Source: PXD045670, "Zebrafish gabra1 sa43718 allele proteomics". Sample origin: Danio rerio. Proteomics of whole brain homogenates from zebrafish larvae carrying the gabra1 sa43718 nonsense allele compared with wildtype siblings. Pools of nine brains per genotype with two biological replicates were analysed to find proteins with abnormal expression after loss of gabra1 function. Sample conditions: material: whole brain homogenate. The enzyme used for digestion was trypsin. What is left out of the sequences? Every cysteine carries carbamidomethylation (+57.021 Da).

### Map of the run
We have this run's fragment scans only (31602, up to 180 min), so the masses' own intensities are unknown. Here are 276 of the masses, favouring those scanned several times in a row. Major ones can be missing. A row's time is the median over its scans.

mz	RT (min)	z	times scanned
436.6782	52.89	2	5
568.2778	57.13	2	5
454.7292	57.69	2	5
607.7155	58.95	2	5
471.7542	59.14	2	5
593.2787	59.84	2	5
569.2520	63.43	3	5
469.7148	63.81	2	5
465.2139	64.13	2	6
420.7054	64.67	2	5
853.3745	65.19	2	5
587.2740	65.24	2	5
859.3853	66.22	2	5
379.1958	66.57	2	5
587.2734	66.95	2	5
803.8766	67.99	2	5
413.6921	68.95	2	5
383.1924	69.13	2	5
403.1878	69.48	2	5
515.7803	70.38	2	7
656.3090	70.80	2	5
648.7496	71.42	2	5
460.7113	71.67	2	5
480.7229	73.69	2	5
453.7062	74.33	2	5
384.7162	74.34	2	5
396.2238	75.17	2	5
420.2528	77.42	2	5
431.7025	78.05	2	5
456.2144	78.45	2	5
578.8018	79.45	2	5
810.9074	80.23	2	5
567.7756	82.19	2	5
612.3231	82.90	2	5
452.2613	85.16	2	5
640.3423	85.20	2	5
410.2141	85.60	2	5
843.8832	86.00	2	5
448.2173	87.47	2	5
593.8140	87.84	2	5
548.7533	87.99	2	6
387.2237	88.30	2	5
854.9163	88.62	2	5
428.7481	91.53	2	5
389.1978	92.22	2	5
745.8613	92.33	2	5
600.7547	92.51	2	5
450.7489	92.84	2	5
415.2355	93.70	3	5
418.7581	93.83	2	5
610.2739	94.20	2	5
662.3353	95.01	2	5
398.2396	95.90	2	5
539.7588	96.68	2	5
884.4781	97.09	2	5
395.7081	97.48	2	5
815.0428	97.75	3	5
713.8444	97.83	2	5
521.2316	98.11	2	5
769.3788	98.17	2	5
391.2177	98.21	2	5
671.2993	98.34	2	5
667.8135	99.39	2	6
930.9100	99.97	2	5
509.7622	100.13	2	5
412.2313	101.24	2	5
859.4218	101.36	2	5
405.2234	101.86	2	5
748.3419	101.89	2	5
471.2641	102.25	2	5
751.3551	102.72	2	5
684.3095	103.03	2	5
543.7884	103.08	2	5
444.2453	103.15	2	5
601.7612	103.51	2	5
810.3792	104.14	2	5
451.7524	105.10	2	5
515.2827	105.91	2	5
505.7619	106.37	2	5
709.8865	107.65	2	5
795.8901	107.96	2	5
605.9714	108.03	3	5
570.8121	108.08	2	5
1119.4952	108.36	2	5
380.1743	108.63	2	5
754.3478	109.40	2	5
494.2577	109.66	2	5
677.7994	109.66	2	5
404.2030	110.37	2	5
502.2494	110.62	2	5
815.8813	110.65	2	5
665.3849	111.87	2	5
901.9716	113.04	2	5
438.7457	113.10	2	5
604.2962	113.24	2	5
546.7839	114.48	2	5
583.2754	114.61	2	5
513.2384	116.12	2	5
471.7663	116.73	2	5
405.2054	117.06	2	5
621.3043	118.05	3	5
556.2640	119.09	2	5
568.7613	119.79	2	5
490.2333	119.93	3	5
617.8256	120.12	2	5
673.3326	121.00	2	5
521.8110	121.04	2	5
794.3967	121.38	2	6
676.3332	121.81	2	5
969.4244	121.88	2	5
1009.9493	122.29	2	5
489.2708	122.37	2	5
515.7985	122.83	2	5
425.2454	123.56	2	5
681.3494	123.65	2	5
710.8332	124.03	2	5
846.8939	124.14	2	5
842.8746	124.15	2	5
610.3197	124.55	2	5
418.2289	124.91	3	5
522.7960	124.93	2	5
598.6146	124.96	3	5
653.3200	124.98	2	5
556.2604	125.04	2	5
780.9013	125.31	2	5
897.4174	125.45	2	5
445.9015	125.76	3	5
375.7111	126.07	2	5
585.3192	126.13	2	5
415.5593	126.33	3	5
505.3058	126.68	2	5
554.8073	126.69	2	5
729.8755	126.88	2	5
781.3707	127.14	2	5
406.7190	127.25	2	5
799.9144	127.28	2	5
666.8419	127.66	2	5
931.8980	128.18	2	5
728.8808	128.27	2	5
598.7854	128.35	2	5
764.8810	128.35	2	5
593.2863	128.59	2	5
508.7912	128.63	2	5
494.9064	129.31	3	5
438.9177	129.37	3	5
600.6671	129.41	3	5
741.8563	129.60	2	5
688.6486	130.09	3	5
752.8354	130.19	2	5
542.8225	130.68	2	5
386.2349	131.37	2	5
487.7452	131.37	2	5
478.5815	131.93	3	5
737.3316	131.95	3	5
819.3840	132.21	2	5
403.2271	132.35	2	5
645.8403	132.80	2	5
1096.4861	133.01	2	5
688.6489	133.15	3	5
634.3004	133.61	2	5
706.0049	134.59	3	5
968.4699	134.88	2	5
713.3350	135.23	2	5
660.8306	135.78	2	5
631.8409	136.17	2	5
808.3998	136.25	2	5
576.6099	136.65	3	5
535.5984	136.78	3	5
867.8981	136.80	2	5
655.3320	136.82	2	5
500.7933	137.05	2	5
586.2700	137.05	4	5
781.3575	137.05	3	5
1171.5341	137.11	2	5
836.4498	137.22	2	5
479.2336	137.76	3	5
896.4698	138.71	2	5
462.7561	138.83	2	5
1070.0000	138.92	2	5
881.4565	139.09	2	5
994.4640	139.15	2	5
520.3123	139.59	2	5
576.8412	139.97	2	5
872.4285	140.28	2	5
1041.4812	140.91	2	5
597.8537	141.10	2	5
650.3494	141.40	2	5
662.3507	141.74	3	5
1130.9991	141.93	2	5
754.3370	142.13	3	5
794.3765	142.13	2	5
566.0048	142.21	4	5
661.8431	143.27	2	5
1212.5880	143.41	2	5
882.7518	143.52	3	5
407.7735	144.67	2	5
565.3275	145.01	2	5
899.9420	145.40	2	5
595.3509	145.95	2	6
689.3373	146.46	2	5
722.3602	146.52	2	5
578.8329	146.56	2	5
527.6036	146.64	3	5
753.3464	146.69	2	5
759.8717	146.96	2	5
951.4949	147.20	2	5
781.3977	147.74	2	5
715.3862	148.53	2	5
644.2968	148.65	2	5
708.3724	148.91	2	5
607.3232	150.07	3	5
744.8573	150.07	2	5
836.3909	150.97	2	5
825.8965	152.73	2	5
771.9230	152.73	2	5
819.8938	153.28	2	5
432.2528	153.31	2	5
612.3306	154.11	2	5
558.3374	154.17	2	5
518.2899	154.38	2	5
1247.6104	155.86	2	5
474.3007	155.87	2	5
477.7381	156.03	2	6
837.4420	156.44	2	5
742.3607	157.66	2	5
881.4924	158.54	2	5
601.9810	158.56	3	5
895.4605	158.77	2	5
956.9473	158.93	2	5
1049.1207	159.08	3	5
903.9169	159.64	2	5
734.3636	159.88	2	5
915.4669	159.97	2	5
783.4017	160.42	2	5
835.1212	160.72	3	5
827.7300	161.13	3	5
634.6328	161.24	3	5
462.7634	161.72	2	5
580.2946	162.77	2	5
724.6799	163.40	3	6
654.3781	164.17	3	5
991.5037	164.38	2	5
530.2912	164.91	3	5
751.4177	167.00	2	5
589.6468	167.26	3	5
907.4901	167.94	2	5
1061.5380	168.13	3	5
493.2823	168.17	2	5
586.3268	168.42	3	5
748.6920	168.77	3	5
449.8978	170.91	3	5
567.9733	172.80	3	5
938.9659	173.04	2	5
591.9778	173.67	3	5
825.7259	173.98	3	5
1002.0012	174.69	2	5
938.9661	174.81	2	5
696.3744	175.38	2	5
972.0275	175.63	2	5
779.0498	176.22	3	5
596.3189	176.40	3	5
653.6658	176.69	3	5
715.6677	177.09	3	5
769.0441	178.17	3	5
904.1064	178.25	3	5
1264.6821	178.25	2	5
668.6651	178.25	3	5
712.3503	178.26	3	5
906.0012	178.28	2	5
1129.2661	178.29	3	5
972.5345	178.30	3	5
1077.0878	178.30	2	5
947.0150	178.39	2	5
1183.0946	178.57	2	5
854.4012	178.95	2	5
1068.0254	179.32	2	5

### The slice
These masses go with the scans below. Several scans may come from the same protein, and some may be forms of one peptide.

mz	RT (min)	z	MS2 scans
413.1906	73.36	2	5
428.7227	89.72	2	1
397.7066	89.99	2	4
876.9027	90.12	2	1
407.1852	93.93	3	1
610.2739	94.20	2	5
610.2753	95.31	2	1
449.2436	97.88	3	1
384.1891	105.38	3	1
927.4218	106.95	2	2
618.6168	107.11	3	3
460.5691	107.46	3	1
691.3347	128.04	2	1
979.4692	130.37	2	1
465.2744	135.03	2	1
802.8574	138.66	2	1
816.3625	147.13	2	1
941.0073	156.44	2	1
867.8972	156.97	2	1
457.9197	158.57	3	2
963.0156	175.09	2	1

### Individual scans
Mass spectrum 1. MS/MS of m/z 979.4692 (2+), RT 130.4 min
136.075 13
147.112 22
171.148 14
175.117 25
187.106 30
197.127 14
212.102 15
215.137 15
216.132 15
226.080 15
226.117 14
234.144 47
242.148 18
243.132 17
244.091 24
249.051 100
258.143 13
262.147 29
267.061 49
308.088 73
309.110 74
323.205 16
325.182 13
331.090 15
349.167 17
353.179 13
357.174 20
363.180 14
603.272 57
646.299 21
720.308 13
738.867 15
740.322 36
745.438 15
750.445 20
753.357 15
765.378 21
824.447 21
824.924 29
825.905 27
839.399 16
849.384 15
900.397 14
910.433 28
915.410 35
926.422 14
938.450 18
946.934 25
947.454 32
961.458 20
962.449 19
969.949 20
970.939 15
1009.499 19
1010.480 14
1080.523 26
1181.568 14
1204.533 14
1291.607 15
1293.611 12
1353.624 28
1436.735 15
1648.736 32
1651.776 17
Potential peptides: {"IETM(+15.99)LGDTAVAVHPEDSR isolated at M+1": "confident, 99%"}
Source protein: Valine--tRNA ligase isoform X1 (vars1, A0AC58HF63)
Identified fragments: 175.117 is y1; 262.147 is y2; 603.272 is y5; 740.322 is y6; 839.399 is y7; 910.433 is y8; 1009.499 is y9; 1080.523 is y10; 1181.568 is y11; 1353.624 is y13; 243.132 is b2; 849.384 is y16-NH3(2+); 215.137 is a2; 969.949 is precursor-H2O(2+); 242.148 is int(AVA)

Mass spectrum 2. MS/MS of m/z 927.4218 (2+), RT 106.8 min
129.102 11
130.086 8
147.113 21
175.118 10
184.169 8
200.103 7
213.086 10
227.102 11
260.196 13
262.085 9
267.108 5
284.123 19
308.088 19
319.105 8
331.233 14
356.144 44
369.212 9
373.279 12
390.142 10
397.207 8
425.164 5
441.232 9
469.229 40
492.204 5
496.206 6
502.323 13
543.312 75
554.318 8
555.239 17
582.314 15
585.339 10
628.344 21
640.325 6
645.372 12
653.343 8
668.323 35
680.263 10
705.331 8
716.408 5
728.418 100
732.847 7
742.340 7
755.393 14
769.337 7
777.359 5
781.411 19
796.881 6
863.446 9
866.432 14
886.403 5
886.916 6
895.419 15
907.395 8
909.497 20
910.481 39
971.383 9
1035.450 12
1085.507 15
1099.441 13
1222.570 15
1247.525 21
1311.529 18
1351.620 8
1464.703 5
Potential peptides: {"M(+15.99)NGALEHSDQPDPDAIK": "confident, 99%"}
Source protein: CUGBP Elav-like family member 2 (celf2, Q6P0B1)
Identified fragments: 147.113 is y1; 260.196 is y2; 331.233 is y3; 543.312 is y5; 755.393 is y7; 1085.507 is y10; 1222.570 is y11; 1351.620 is y12; 1464.703 is y13; 732.847 is y13(2+); 796.881 is y15(2+); 262.085 is b2; 319.105 is b3; 390.142 is b4; 769.337 is b7; 971.383 is b9; 1099.441 is b10; 1311.529 is b12; 129.102 is y1-H2O; 130.086 is y1-NH3; 640.325 is y6-H2O; 866.432 is y8-NH3; 705.331 is b7-CH4SO; 1035.450 is b10-CH4SO; 1247.525 is b12-CH4SO; 895.419 is precursor-CH4SO(2+); 284.123 is int(PDA); 397.207 is int(PDAI); 425.164 is int(PDPD); 496.206 is int(PDPDA)

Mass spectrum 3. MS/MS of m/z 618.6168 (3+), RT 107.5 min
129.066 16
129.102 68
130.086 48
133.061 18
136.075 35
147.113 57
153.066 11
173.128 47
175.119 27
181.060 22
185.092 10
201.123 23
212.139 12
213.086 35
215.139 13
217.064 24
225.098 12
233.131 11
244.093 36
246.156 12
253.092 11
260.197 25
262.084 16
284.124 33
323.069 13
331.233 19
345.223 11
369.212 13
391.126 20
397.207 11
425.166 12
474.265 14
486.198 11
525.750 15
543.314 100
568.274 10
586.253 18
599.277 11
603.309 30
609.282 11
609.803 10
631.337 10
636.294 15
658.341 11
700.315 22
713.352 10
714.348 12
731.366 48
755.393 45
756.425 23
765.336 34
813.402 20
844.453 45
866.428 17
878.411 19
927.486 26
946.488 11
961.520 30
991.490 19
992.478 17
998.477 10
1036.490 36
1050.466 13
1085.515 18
The same neutral mass as scan 2, at another charge. Shared peaks include scan 2's b2, y1, y2, y3, y5, y7 and y10.
Potential peptides: {"M(+15.99)NGALEHSDQPDPDAIK": "confident, 99%"}
Source protein: CUGBP Elav-like family member 2 (celf2, Q6P0B1)
Identified fragments: 147.113 is y1; 260.197 is y2; 331.233 is y3; 543.314 is y5; 658.341 is y6; 755.393 is y7; 998.477 is y9; 1085.515 is y10; 262.084 is b2; 486.198 is b9(2+); 129.102 is y1-H2O; 130.086 is y1-NH3; 866.428 is y8-NH3; 568.274 is b6-CH4SO; 284.124 is int(PDA); 397.207 is int(PDAI); 425.166 is int(PDPD)
Likely also present: DQM(+15.99)LQEEVAR (2+, m/z 617.79): 175.119 is y1; 244.093 is b2; 246.156 is y2; 345.223 is y3; 391.126 is b3; 474.265 is y4; 603.309 is y5; 731.366 is y6; 844.453 is y7; 991.490 is y8

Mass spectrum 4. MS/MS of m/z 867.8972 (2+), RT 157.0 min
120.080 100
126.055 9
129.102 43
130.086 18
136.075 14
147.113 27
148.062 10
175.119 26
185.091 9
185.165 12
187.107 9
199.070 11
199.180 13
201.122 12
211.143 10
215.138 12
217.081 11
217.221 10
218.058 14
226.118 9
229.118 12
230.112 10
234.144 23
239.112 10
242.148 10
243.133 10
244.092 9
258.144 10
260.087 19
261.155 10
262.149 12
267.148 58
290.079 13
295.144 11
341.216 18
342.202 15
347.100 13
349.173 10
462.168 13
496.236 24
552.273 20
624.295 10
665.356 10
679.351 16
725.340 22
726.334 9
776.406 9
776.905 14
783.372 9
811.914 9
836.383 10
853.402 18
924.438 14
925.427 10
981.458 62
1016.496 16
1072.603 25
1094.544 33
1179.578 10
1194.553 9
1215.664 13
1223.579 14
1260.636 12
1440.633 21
Potential peptides: {"FFGCELGAQTQFDSK": "confident, 99%"}
Source protein: Eukaryotic translation initiation factor 5 (eif5, Q7ZWA9)
Identified fragments: 147.113 is y1; 234.144 is y2; 349.173 is y3; 496.236 is y4; 624.295 is y5; 725.340 is y6; 853.402 is y7; 924.438 is y8; 981.458 is y9; 1094.544 is y10; 1223.579 is y11; 1440.633 is y13; 295.144 is b2; 129.102 is y1-H2O; 130.086 is y1-NH3; 836.383 is y7-NH3; 267.148 is a2; 215.138 is int(EL-CO); 218.058 is int(GC); 230.112 is int(QT); 242.148 is int(LGA); 243.133 is int(EL); 290.079 is int(CE); 347.100 is int(GCE); 120.080 is Imm-F

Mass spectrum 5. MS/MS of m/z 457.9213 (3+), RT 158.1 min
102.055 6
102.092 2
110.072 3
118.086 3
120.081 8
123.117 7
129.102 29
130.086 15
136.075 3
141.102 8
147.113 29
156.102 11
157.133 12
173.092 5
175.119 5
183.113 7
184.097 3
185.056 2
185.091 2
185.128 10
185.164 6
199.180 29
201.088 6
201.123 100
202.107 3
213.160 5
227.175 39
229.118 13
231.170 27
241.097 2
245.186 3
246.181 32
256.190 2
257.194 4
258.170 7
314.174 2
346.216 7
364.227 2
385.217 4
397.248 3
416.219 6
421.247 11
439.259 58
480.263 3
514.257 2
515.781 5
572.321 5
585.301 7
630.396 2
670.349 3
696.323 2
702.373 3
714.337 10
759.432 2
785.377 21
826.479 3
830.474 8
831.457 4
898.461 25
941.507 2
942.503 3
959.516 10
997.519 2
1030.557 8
Potential peptides: {"DILAEAERLDVK": "confident, 99%"}
Source protein: Eukaryotic translation initiation factor 5 (eif5, Q7ZWA9)
Identified fragments: 147.113 is y1; 246.181 is y2; 630.396 is y5; 759.432 is y6; 830.474 is y7; 959.516 is y8; 480.263 is y8(2+); 1030.557 is y9; 515.781 is y9(2+); 572.321 is y10(2+); 229.118 is b2; 898.461 is b8; 129.102 is y1-H2O; 130.086 is y1-NH3; 941.507 is y8-H2O; 201.123 is a2; 314.174 is int(LAE); 385.217 is int(RLD); 102.055 is Imm-E

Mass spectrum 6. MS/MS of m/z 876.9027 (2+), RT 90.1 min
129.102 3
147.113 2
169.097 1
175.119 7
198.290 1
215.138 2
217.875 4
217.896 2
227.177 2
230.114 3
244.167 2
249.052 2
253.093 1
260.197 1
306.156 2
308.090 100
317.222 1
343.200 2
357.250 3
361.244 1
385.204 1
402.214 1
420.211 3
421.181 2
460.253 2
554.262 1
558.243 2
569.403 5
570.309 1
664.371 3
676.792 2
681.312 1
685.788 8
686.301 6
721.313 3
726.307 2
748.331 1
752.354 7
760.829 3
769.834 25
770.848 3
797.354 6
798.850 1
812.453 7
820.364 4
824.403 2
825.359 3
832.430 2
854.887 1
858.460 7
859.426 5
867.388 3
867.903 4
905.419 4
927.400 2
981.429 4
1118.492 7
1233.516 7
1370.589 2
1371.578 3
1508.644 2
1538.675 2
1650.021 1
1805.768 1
Potential peptides: {"ITPAHDHNDYEVGER": "confident, 99%"}
Source protein: Valine--tRNA ligase isoform X1 (vars1, A0AC58HF63)
Identified fragments: 175.119 is y1; 460.253 is y4; 752.354 is y6; 867.388 is y7; 981.429 is y8; 1118.492 is y9; 1233.516 is y10; 1370.589 is y11; 685.788 is y11(2+); 721.313 is y12(2+); 1538.675 is y13; 769.834 is y13(2+); 820.364 is y14(2+); 215.138 is b2; 676.792 is y11-H2O(2+); 760.829 is y13-H2O(2+); 867.903 is precursor-H2O(2+); 306.156 is int(PAH); 421.181 is int(PAHD); 558.243 is int(PAHDH)

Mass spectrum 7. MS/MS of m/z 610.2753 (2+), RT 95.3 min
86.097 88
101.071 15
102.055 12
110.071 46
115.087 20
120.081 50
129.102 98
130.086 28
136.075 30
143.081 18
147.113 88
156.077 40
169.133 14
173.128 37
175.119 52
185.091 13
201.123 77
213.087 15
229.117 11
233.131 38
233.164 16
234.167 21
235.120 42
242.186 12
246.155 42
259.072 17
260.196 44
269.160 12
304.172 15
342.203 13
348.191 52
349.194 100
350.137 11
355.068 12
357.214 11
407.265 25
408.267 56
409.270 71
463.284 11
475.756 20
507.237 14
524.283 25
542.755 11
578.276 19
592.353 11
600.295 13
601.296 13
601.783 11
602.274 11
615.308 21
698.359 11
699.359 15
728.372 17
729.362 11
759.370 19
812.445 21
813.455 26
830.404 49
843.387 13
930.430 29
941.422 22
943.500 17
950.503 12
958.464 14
Potential peptides: {"AAM(+15.99)SDFDRYK": "confident, 99%"}
Source protein: Large ribosomal subunit protein eL14 (rpl14, Q6DRN7)
Identified fragments: 147.113 is y1; 728.372 is y5; 930.430 is y7; 143.081 is b2; 129.102 is y1-H2O; 130.086 is y1-NH3; 115.087 is a2; 578.276 is precursor-CH4SO(2+); 120.081 is Imm-F; 136.075 is Imm-Y

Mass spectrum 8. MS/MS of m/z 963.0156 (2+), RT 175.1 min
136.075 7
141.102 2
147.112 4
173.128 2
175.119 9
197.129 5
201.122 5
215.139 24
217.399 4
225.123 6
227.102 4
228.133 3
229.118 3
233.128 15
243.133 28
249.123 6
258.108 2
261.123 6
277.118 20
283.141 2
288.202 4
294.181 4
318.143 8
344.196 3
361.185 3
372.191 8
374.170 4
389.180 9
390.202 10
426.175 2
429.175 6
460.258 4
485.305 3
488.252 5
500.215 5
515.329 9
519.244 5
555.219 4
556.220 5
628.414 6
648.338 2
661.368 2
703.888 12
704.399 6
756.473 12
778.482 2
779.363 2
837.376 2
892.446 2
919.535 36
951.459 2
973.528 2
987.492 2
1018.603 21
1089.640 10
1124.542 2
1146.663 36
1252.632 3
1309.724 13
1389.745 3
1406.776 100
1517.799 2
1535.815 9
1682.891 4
Potential peptides: {"ELFEPYGAVYQINILR": "confident, 99%"}
Source protein: CUGBP Elav-like family member 2 (celf2, Q6P0B1)
Identified fragments: 175.119 is y1; 288.202 is y2; 515.329 is y4; 628.414 is y5; 756.473 is y6; 919.535 is y7; 1018.603 is y8; 1089.640 is y9; 1146.663 is y10; 1309.724 is y11; 1406.776 is y12; 703.888 is y12(2+); 1535.815 is y13; 1682.891 is y14; 243.133 is b2; 390.202 is b3; 519.244 is b4; 779.363 is b6; 1389.745 is y12-NH3; 1517.799 is y13-H2O; 225.123 is b2-H2O; 372.191 is b3-H2O; 215.139 is a2; 227.102 is int(EP); 228.133 is int(IN); 233.128 is int(PY-CO); 249.123 is int(FE-CO); 261.123 is int(PY); 277.118 is int(FE); 318.143 is int(PYG); 374.170 is int(FEP); 389.180 is int(PYGA); 488.252 is int(PYGAV); 136.075 is Imm-Y

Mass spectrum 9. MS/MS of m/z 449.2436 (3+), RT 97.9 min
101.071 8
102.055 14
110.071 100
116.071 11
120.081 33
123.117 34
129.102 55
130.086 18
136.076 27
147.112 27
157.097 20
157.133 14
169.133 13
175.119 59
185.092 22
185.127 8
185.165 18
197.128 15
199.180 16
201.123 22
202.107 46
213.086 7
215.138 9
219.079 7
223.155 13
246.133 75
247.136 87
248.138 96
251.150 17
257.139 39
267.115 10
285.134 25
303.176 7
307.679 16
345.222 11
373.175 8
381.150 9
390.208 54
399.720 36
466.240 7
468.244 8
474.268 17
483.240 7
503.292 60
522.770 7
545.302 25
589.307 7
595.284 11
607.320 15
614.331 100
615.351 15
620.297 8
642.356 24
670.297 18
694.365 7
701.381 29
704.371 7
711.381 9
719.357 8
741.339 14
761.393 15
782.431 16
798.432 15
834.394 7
Potential peptides: {"ILHQDPPAEVAR": "fairly confident, 90%"}
Source protein: Valine--tRNA ligase isoform X1 (vars1, A0AC58HF63)
Identified fragments: 175.119 is y1; 345.222 is y3; 474.268 is y4; 545.302 is y5; 642.356 is y6; 607.320 is b5; 704.371 is b6; 483.240 is y9-NH3(2+); 589.307 is b5-H2O; 199.180 is a2; 101.071 is Imm-Q; 102.055 is Imm-E; 110.071 is Imm-H

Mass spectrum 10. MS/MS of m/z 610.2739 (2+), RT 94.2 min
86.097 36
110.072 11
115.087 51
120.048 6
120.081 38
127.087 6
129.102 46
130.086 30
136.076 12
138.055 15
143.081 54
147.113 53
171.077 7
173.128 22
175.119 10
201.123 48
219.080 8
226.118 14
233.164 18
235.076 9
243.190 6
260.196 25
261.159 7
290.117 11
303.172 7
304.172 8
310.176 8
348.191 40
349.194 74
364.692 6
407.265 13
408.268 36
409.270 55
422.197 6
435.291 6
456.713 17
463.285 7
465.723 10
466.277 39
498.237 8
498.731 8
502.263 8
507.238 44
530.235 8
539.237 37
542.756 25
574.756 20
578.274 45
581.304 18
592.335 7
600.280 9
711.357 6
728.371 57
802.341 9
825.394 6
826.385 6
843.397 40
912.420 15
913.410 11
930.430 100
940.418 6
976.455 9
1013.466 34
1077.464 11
The same precursor as scan 7. Shared peaks include scan 7's b2, y1, y5 and y7.
Potential peptides: {"AAM(+15.99)SDFDRYK": "confident, 99%"}
Source protein: Large ribosomal subunit protein eL14 (rpl14, Q6DRN7)
Identified fragments: 147.113 is y1; 310.176 is y2; 466.277 is y3; 581.304 is y4; 728.371 is y5; 364.692 is y5(2+); 843.397 is y6; 930.430 is y7; 465.723 is y7(2+); 1077.464 is y8; 539.237 is y8(2+); 574.756 is y9(2+); 143.081 is b2; 290.117 is b3; 129.102 is y1-H2O; 130.086 is y1-NH3; 825.394 is y6-H2O; 912.420 is y7-H2O; 913.410 is y7-NH3; 456.713 is y7-H2O(2+); 1013.466 is y8-CH4SO; 507.238 is y8-CH4SO(2+); 530.235 is y8-H2O(2+); 542.756 is y9-CH4SO(2+); 226.118 is b3-CH4SO; 115.087 is a2; 578.274 is precursor-CH4SO(2+); 219.080 is int(AM(+15.99)); 235.076 is int(M(+15.99)S); 120.081 is Imm-F; 136.076 is Imm-Y

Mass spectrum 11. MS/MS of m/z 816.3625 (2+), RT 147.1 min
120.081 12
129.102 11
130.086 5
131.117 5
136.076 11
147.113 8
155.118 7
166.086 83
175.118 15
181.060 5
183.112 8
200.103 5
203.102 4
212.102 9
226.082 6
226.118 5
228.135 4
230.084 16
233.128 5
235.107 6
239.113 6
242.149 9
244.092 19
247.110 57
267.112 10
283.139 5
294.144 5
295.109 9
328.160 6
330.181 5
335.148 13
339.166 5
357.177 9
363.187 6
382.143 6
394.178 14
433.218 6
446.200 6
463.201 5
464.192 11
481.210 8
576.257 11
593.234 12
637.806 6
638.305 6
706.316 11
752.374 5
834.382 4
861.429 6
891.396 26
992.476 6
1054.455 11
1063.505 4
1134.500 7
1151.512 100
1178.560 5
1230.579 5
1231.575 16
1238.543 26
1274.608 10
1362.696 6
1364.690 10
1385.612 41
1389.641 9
Potential peptides: {"VM(+15.99)FSPYGQIEECR": "confident, 99%"}
Source protein: CUGBP Elav-like family member 2 (celf2, Q6P0B1)
Identified fragments: 175.118 is y1; 335.148 is y2; 464.192 is y3; 593.234 is y4; 706.316 is y5; 834.382 is y6; 891.396 is y7; 446.200 is y7(2+); 1054.455 is y8; 1151.512 is y9; 576.257 is y9(2+); 1238.543 is y10; 1385.612 is y11; 247.110 is b2; 394.178 is b3; 481.210 is b4; 183.112 is b2-CH4SO; 330.181 is b3-CH4SO; 463.201 is b4-H2O; 235.107 is int(FS); 242.149 is int(QI); 295.109 is int(M(+15.99)F); 382.143 is int(M(+15.99)FS); 120.081 is Imm-F; 136.076 is Imm-Y

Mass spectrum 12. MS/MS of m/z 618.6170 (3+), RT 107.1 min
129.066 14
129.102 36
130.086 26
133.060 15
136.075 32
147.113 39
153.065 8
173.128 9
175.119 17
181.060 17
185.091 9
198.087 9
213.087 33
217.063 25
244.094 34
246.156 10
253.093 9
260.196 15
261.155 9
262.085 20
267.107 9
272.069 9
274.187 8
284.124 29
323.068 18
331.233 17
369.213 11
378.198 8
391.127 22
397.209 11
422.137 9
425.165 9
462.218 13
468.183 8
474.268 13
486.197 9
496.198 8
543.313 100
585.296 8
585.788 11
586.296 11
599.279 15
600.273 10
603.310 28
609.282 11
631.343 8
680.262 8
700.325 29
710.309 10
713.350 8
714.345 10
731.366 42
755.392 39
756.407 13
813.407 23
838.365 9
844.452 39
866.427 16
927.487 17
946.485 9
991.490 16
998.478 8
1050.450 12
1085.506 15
The same neutral mass as scan 2, at another charge and at about the same time. Recurring here: scan 2's b2, y1, y2, y3, y5, y7 and y10.
Potential peptides: {"M(+15.99)NGALEHSDQPDPDAIK": "confident, 99%"}
Source protein: CUGBP Elav-like family member 2 (celf2, Q6P0B1)
Identified fragments: 147.113 is y1; 260.196 is y2; 331.233 is y3; 543.313 is y5; 755.392 is y7; 378.198 is y7(2+); 998.478 is y9; 1085.506 is y10; 262.085 is b2; 486.197 is b9(2+); 129.102 is y1-H2O; 130.086 is y1-NH3; 866.427 is y8-NH3; 198.087 is b2-CH4SO; 284.124 is int(PDA); 397.209 is int(PDAI); 425.165 is int(PDPD); 468.183 is int(HSDQ); 609.282 is int(PDPDAI)
Likely also present: DQM(+15.99)LQEEVAR (2+, m/z 617.79): 175.119 is y1; 244.094 is b2; 246.156 is y2; 391.127 is b3; 474.268 is y4; 603.310 is y5; 731.366 is y6; 844.452 is y7; 991.490 is y8

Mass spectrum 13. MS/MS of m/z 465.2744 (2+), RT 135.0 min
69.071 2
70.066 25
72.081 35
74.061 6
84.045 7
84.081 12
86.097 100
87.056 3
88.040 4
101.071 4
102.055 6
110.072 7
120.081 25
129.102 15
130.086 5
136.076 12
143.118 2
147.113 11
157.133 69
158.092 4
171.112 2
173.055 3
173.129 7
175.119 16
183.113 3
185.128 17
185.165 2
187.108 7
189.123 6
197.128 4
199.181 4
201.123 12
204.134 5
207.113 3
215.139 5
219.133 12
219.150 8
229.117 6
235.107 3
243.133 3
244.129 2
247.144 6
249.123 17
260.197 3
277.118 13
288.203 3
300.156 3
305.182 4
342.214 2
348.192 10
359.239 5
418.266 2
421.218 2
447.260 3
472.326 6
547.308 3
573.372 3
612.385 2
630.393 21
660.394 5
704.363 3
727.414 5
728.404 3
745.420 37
Potential peptides: {"ALDGTLALR": "confident, 99%"}
Source protein: Valine--tRNA ligase isoform X1 (vars1, A0AC58HF63)
Identified fragments: 175.119 is y1; 288.203 is y2; 359.239 is y3; 472.326 is y4; 573.372 is y5; 630.393 is y6; 745.420 is y7; 185.128 is b2; 300.156 is b3; 158.092 is y1-NH3; 342.214 is y3-NH3; 612.385 is y6-H2O; 727.414 is y7-H2O; 157.133 is a2; 197.128 is int(TL-H2O); 201.123 is int(LD-CO); 215.139 is int(TL); 229.117 is int(LD); 74.061 is Imm-T; 86.097 is Imm-L/I; 88.040 is Imm-D
Likely also present: DGVLEITGK (2+, m/z 466.26): 147.113 is y1; 173.055 is b2; 204.134 is y2; 305.182 is y3; 418.266 is y4; 547.308 is y5; 660.394 is y6

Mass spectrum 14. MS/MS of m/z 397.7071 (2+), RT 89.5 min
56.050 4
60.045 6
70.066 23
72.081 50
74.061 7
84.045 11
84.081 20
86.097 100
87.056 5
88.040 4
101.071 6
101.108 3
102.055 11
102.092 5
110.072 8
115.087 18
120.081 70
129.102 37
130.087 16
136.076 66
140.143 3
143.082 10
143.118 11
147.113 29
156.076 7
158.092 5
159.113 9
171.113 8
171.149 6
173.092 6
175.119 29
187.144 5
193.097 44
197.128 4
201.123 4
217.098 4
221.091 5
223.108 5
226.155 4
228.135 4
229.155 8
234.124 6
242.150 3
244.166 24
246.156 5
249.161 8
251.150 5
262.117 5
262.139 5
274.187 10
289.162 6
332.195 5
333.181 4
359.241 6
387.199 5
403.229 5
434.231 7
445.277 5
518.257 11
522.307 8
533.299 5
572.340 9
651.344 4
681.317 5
Potential peptides: {"FNVTADK": "fairly confident, 85%", "something unlisted": "doubtful, 15%"}
Source protein: Valine--tRNA ligase isoform X1 (vars1, A0AC58HF63)
Identified fragments: 147.113 is y1; 262.139 is y2; 333.181 is y3; 434.231 is y4; 533.299 is y5; 262.117 is b2; 129.102 is y1-H2O; 130.087 is y1-NH3; 234.124 is a2; 72.081 is Imm-V; 74.061 is Imm-T; 84.081 is Imm-K-NH3; 87.056 is Imm-N; 88.040 is Imm-D; 101.108 is Imm-K; 120.081 is Imm-F

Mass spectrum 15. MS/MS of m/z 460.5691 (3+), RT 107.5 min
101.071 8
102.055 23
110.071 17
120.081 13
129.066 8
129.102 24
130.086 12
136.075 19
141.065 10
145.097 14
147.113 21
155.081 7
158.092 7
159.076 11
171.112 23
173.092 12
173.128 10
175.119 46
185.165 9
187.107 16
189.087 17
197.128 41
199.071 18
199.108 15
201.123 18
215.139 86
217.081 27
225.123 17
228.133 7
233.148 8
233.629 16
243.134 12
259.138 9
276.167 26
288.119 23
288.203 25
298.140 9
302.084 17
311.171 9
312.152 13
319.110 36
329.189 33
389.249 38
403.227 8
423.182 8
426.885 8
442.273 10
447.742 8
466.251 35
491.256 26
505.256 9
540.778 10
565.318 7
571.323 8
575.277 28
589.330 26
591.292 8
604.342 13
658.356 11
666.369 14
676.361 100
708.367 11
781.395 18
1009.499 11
Potential peptides: {"TPTADLDTVHGPR": "confident, 99%"}
Source protein: Procollagen C-endopeptidase enhancer b (pcolceb, B3DJG2)
Identified fragments: 175.119 is y1; 329.189 is y3; 466.251 is y4; 233.629 is y4(2+); 565.318 is y5; 666.369 is y6; 781.395 is y7; 447.742 is y8(2+); 1009.499 is y9; 505.256 is y9(2+); 540.778 is y10(2+); 591.292 is y11(2+); 426.885 is y12(3+); 199.108 is b2; 158.092 is y1-NH3; 171.112 is a2; 288.119 is int(TAD); 110.071 is Imm-H

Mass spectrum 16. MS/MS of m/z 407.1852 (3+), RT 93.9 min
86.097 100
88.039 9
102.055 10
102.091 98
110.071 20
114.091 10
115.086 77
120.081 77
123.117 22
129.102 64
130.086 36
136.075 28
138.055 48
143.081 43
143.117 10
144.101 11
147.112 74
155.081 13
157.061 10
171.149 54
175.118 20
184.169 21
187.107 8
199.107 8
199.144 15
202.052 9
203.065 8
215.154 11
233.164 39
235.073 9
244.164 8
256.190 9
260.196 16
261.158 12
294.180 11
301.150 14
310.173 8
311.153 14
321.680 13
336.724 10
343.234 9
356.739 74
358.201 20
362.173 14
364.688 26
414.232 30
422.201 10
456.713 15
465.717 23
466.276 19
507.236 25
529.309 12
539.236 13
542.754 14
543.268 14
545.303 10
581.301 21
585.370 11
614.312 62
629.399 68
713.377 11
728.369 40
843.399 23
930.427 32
Same neutral mass as scan 10, in a different charge state and at about the same time. Shared peaks include scan 10's y3, y4, y5, y5(2+), y6, y7, y7(2+) and y8(2+).
Potential peptides: {"AAM(+15.99)SDFDRYK": "confident, 99%"}
Source protein: Large ribosomal subunit protein eL14 (rpl14, Q6DRN7)
Identified fragments: 147.112 is y1; 310.173 is y2; 466.276 is y3; 581.301 is y4; 728.369 is y5; 364.688 is y5(2+); 843.399 is y6; 422.201 is y6(2+); 930.427 is y7; 465.717 is y7(2+); 539.236 is y8(2+); 143.081 is b2; 129.102 is y1-H2O; 130.086 is y1-NH3; 456.713 is y7-H2O(2+); 507.236 is y8-CH4SO(2+); 115.086 is a2; 88.039 is Imm-D; 120.081 is Imm-F; 136.075 is Imm-Y

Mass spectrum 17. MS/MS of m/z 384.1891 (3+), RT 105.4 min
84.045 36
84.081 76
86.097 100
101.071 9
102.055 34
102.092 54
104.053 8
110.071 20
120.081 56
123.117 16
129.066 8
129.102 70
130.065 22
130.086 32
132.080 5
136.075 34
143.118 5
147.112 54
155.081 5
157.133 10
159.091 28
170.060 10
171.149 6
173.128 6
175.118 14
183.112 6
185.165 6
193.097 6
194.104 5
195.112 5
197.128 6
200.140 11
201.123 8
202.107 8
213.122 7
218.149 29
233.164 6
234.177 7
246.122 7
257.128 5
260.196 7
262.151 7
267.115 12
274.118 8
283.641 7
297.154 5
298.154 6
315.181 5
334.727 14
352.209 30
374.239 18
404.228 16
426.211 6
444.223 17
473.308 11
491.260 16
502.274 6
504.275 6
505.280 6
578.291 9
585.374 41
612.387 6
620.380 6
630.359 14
Potential peptides: {"KWEESSWAK": "confident, 99%"}
Source protein: Large ribosomal subunit protein eL14 (rpl14, Q6DRN7)
Identified fragments: 147.112 is y1; 218.149 is y2; 404.228 is y3; 491.260 is y4; 578.291 is y5; 315.181 is b2; 444.223 is b3; 129.102 is y1-H2O; 130.086 is y1-NH3; 200.140 is y2-H2O; 201.123 is y2-NH3; 194.104 is y3-NH3(2+); 298.154 is b2-NH3; 426.211 is b3-H2O; 84.045 is Imm-E-H2O; 84.081 is Imm-K-NH3; 102.055 is Imm-E; 159.091 is Imm-W

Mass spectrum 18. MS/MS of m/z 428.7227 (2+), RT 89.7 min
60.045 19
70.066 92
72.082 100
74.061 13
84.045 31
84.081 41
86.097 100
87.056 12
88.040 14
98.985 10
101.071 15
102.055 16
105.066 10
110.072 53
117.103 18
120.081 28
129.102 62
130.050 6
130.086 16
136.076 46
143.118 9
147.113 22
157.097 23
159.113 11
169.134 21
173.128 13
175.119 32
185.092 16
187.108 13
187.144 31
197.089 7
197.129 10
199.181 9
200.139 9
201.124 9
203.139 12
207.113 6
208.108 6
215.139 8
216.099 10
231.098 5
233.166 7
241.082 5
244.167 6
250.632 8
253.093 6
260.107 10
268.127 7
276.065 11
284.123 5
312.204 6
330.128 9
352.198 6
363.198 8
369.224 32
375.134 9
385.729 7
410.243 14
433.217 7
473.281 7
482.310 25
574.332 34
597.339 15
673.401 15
Potential peptides: no reliable match

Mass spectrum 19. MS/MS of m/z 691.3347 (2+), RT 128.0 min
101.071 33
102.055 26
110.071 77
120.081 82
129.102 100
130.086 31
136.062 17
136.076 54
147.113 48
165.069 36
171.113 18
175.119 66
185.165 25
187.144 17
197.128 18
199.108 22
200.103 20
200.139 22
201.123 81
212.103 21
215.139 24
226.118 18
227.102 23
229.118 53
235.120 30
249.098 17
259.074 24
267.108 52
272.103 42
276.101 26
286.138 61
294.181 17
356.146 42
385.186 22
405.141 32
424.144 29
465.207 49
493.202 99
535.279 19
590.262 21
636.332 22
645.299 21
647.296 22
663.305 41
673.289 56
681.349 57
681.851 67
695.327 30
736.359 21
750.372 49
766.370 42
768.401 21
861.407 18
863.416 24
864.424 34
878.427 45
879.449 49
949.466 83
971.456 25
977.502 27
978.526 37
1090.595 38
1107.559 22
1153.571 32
Potential peptides: {"DLGFAQNTATSTR": "fairly confident, 90%"}
Source protein: 3-hydroxyisobutyrate dehydrogenase (hibadha, Q6DC72)
Identified fragments: 175.119 is y1; 535.279 is y5; 636.332 is y6; 750.372 is y7; 878.427 is y8; 949.466 is y9; 1153.571 is y11; 229.118 is b2; 286.138 is b3; 861.407 is y8-NH3; 201.123 is a2; 101.071 is Imm-Q; 120.081 is Imm-F
Likely also present: M(+15.99)QEVLAGQDFTK (2+, m/z 691.84): 147.113 is y1; 276.101 is b2; 405.141 is b3; 766.370 is y7; 879.449 is y8; 978.526 is y9; 1107.559 is y10

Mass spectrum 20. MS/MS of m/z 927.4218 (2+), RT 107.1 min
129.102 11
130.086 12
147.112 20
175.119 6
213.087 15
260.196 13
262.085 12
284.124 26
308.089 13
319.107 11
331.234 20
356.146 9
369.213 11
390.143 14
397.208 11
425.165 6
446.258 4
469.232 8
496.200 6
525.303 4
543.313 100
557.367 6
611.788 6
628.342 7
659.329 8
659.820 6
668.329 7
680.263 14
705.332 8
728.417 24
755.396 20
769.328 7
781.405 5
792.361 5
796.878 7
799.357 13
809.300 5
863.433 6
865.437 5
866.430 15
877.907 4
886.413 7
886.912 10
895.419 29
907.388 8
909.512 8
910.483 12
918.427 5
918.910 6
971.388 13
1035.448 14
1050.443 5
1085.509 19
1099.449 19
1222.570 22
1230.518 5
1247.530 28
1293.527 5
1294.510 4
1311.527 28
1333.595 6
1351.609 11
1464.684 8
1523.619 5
Same precursor as scan 2 and at about the same time. Recurring here: scan 2's y3, y5, y7, y10, y11, y12, y13 and y15(2+).
Potential peptides: {"M(+15.99)NGALEHSDQPDPDAIK": "confident, 99%"}
Source protein: CUGBP Elav-like family member 2 (celf2, Q6P0B1)
Identified fragments: 147.112 is y1; 260.196 is y2; 331.234 is y3; 446.258 is y4; 543.313 is y5; 755.396 is y7; 1085.509 is y10; 1222.570 is y11; 611.788 is y11(2+); 1351.609 is y12; 1464.684 is y13; 796.878 is y15(2+); 262.085 is b2; 319.107 is b3; 390.143 is b4; 769.328 is b7; 971.388 is b9; 1099.449 is b10; 1311.527 is b12; 1523.619 is b14; 129.102 is y1-H2O; 130.086 is y1-NH3; 525.303 is y5-H2O; 865.437 is y8-H2O; 866.430 is y8-NH3; 1333.595 is y12-H2O; 705.332 is b7-CH4SO; 792.361 is b8-CH4SO; 907.388 is b9-CH4SO; 1035.448 is b10-CH4SO; 1247.530 is b12-CH4SO; 1293.527 is b12-H2O; 1294.510 is b12-NH3; 895.419 is precursor-CH4SO(2+); 918.910 is precursor-NH3(2+); 213.087 is int(PD); 284.124 is int(PDA); 397.208 is int(PDAI); 425.165 is int(PDPD); 496.200 is int(PDPDA)

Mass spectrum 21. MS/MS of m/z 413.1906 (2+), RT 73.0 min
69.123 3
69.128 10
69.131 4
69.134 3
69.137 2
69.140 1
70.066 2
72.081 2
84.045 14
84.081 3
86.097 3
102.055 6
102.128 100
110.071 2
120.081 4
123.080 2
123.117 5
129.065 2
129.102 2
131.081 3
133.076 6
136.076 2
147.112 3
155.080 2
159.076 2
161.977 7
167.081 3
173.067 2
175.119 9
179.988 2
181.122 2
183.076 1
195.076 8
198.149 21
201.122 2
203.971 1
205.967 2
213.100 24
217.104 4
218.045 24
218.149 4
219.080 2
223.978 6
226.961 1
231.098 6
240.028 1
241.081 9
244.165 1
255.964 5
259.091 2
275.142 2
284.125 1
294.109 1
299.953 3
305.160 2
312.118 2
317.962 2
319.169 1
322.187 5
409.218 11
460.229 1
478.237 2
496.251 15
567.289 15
Potential peptides: {"EEASSFR": "confident, 99%"}
Source protein: Proteasome subunit alpha type (psma3, Q4V918)
Identified fragments: 175.119 is y1; 322.187 is y2; 409.218 is y3; 496.251 is y4; 567.289 is y5; 259.091 is b2; 305.160 is y2-NH3; 478.237 is y4-H2O; 275.142 is y5-H2O(2+); 241.081 is b2-H2O; 312.118 is b3-H2O; 102.055 is a1; 231.098 is a2; 84.045 is Imm-E-H2O; 120.081 is Imm-F

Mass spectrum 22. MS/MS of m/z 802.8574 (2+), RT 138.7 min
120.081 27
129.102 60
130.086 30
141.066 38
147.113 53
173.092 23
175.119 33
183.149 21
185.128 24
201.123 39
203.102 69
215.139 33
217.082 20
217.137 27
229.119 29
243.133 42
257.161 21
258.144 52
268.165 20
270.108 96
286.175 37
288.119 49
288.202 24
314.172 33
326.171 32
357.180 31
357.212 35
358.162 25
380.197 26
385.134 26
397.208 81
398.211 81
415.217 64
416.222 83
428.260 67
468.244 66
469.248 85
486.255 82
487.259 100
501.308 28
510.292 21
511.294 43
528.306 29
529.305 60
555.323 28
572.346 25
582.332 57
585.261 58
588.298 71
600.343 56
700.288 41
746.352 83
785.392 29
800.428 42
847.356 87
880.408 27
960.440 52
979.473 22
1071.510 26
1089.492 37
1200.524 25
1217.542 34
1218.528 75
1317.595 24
Potential peptides: {"ASEVEEIFDGHDEK": "confident, 99%"}
Source protein: SWI/SNF-related matrix-associated actin-dependent regulator of chromatin subfamily B member 1-A (smarcb1a, Q5U379)
Identified fragments: 147.113 is y1; 585.261 is y5; 700.288 is y6; 847.356 is y7; 960.440 is y8; 1089.492 is y9; 1218.528 is y10; 1317.595 is y11; 288.119 is b3; 129.102 is y1-H2O; 130.086 is y1-NH3; 258.144 is y2-H2O; 1200.524 is y10-H2O; 141.066 is b2-H2O; 270.108 is b3-H2O; 358.162 is int(EVE); 120.081 is Imm-F

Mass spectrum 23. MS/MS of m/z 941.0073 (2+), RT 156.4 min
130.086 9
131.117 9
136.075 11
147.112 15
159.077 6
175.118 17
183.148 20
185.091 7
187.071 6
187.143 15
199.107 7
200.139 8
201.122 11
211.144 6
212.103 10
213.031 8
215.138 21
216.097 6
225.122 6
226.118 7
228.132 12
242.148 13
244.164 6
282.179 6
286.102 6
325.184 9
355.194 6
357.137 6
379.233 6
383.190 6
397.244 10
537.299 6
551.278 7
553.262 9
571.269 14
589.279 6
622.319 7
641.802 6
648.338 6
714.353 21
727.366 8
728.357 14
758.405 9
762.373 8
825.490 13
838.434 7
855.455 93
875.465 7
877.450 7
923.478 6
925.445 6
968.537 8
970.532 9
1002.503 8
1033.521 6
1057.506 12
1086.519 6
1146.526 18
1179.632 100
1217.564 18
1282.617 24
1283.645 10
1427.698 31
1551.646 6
Potential peptides: {"TLASESIPNLPPGGELASK": "fairly confident, 90%"}
Source protein: Protein phosphatase 1A (ppm1aa, A0A8M9Q9J2)
Identified fragments: 147.112 is y1; 758.405 is y8; 855.455 is y9; 968.537 is y10; 1179.632 is y12; 215.138 is b2; 589.279 is b6; 130.086 is y1-NH3; 838.434 is y9-NH3; 355.194 is b4-H2O; 571.269 is b6-H2O; 187.143 is a2; 212.103 is int(PGG); 325.184 is int(IPN); 551.278 is int(PPGGEL)

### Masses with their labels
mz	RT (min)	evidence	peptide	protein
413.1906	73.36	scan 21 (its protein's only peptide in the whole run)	EEASSFR	psma3 (rests on one peptide)
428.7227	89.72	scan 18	not assigned	-
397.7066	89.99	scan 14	FNVTADK	vars1
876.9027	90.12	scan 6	ITPAHDHNDYEVGER	vars1
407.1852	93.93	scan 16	AAM(+15.99)SDFDRYK	rpl14
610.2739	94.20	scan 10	AAM(+15.99)SDFDRYK	rpl14
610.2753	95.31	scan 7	AAM(+15.99)SDFDRYK	rpl14
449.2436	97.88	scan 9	ILHQDPPAEVAR	vars1
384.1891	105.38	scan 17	KWEESSWAK	rpl14
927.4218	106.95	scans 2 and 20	M(+15.99)NGALEHSDQPDPDAIK	celf2
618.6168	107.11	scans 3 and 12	M(+15.99)NGALEHSDQPDPDAIK	celf2
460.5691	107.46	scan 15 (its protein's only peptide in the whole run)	TPTADLDTVHGPR	pcolceb (rests on one peptide)
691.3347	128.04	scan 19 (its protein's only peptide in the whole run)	DLGFAQNTATSTR	hibadha (rests on one peptide)
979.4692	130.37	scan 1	IETM(+15.99)LGDTAVAVHPEDSR isolated at M+1	vars1
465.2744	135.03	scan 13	ALDGTLALR	vars1
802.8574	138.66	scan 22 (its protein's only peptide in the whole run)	ASEVEEIFDGHDEK	smarcb1a (rests on one peptide)
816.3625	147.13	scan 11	VM(+15.99)FSPYGQIEECR	celf2
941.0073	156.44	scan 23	TLASESIPNLPPGGELASK	ppm1aa
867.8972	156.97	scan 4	FFGCELGAQTQFDSK	eif5
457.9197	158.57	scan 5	DILAEAERLDVK	eif5
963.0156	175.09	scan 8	ELFEPYGAVYQINILR	celf2

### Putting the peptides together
- Scans 1, 6, 9, 13 and 14: 5 peptides of Valine--tRNA ligase isoform X1 (vars1, A0AC58HF63). These scans cover residues 31-42, 130-138, 542-559, 596-610 and 775-781 of its 901 residues.
- Scans 2, 3, 8, 11, 12 and 20: 3 peptides of CUGBP Elav-like family member 2 (celf2, Q6P0B1). These scans cover residues 29-45, 62-77 and 154-166 of its 514 residues.
- Scans 4 and 5: 2 peptides of Eukaryotic translation initiation factor 5 (eif5, Q7ZWA9). These scans cover residues 56-70 and 255-266 of its 429 residues.
- Scans 7, 10, 16 and 17: 2 peptides of Large ribosomal subunit protein eL14 (rpl14, Q6DRN7). These scans cover residues 85-93 and 102-111 of its 139 residues.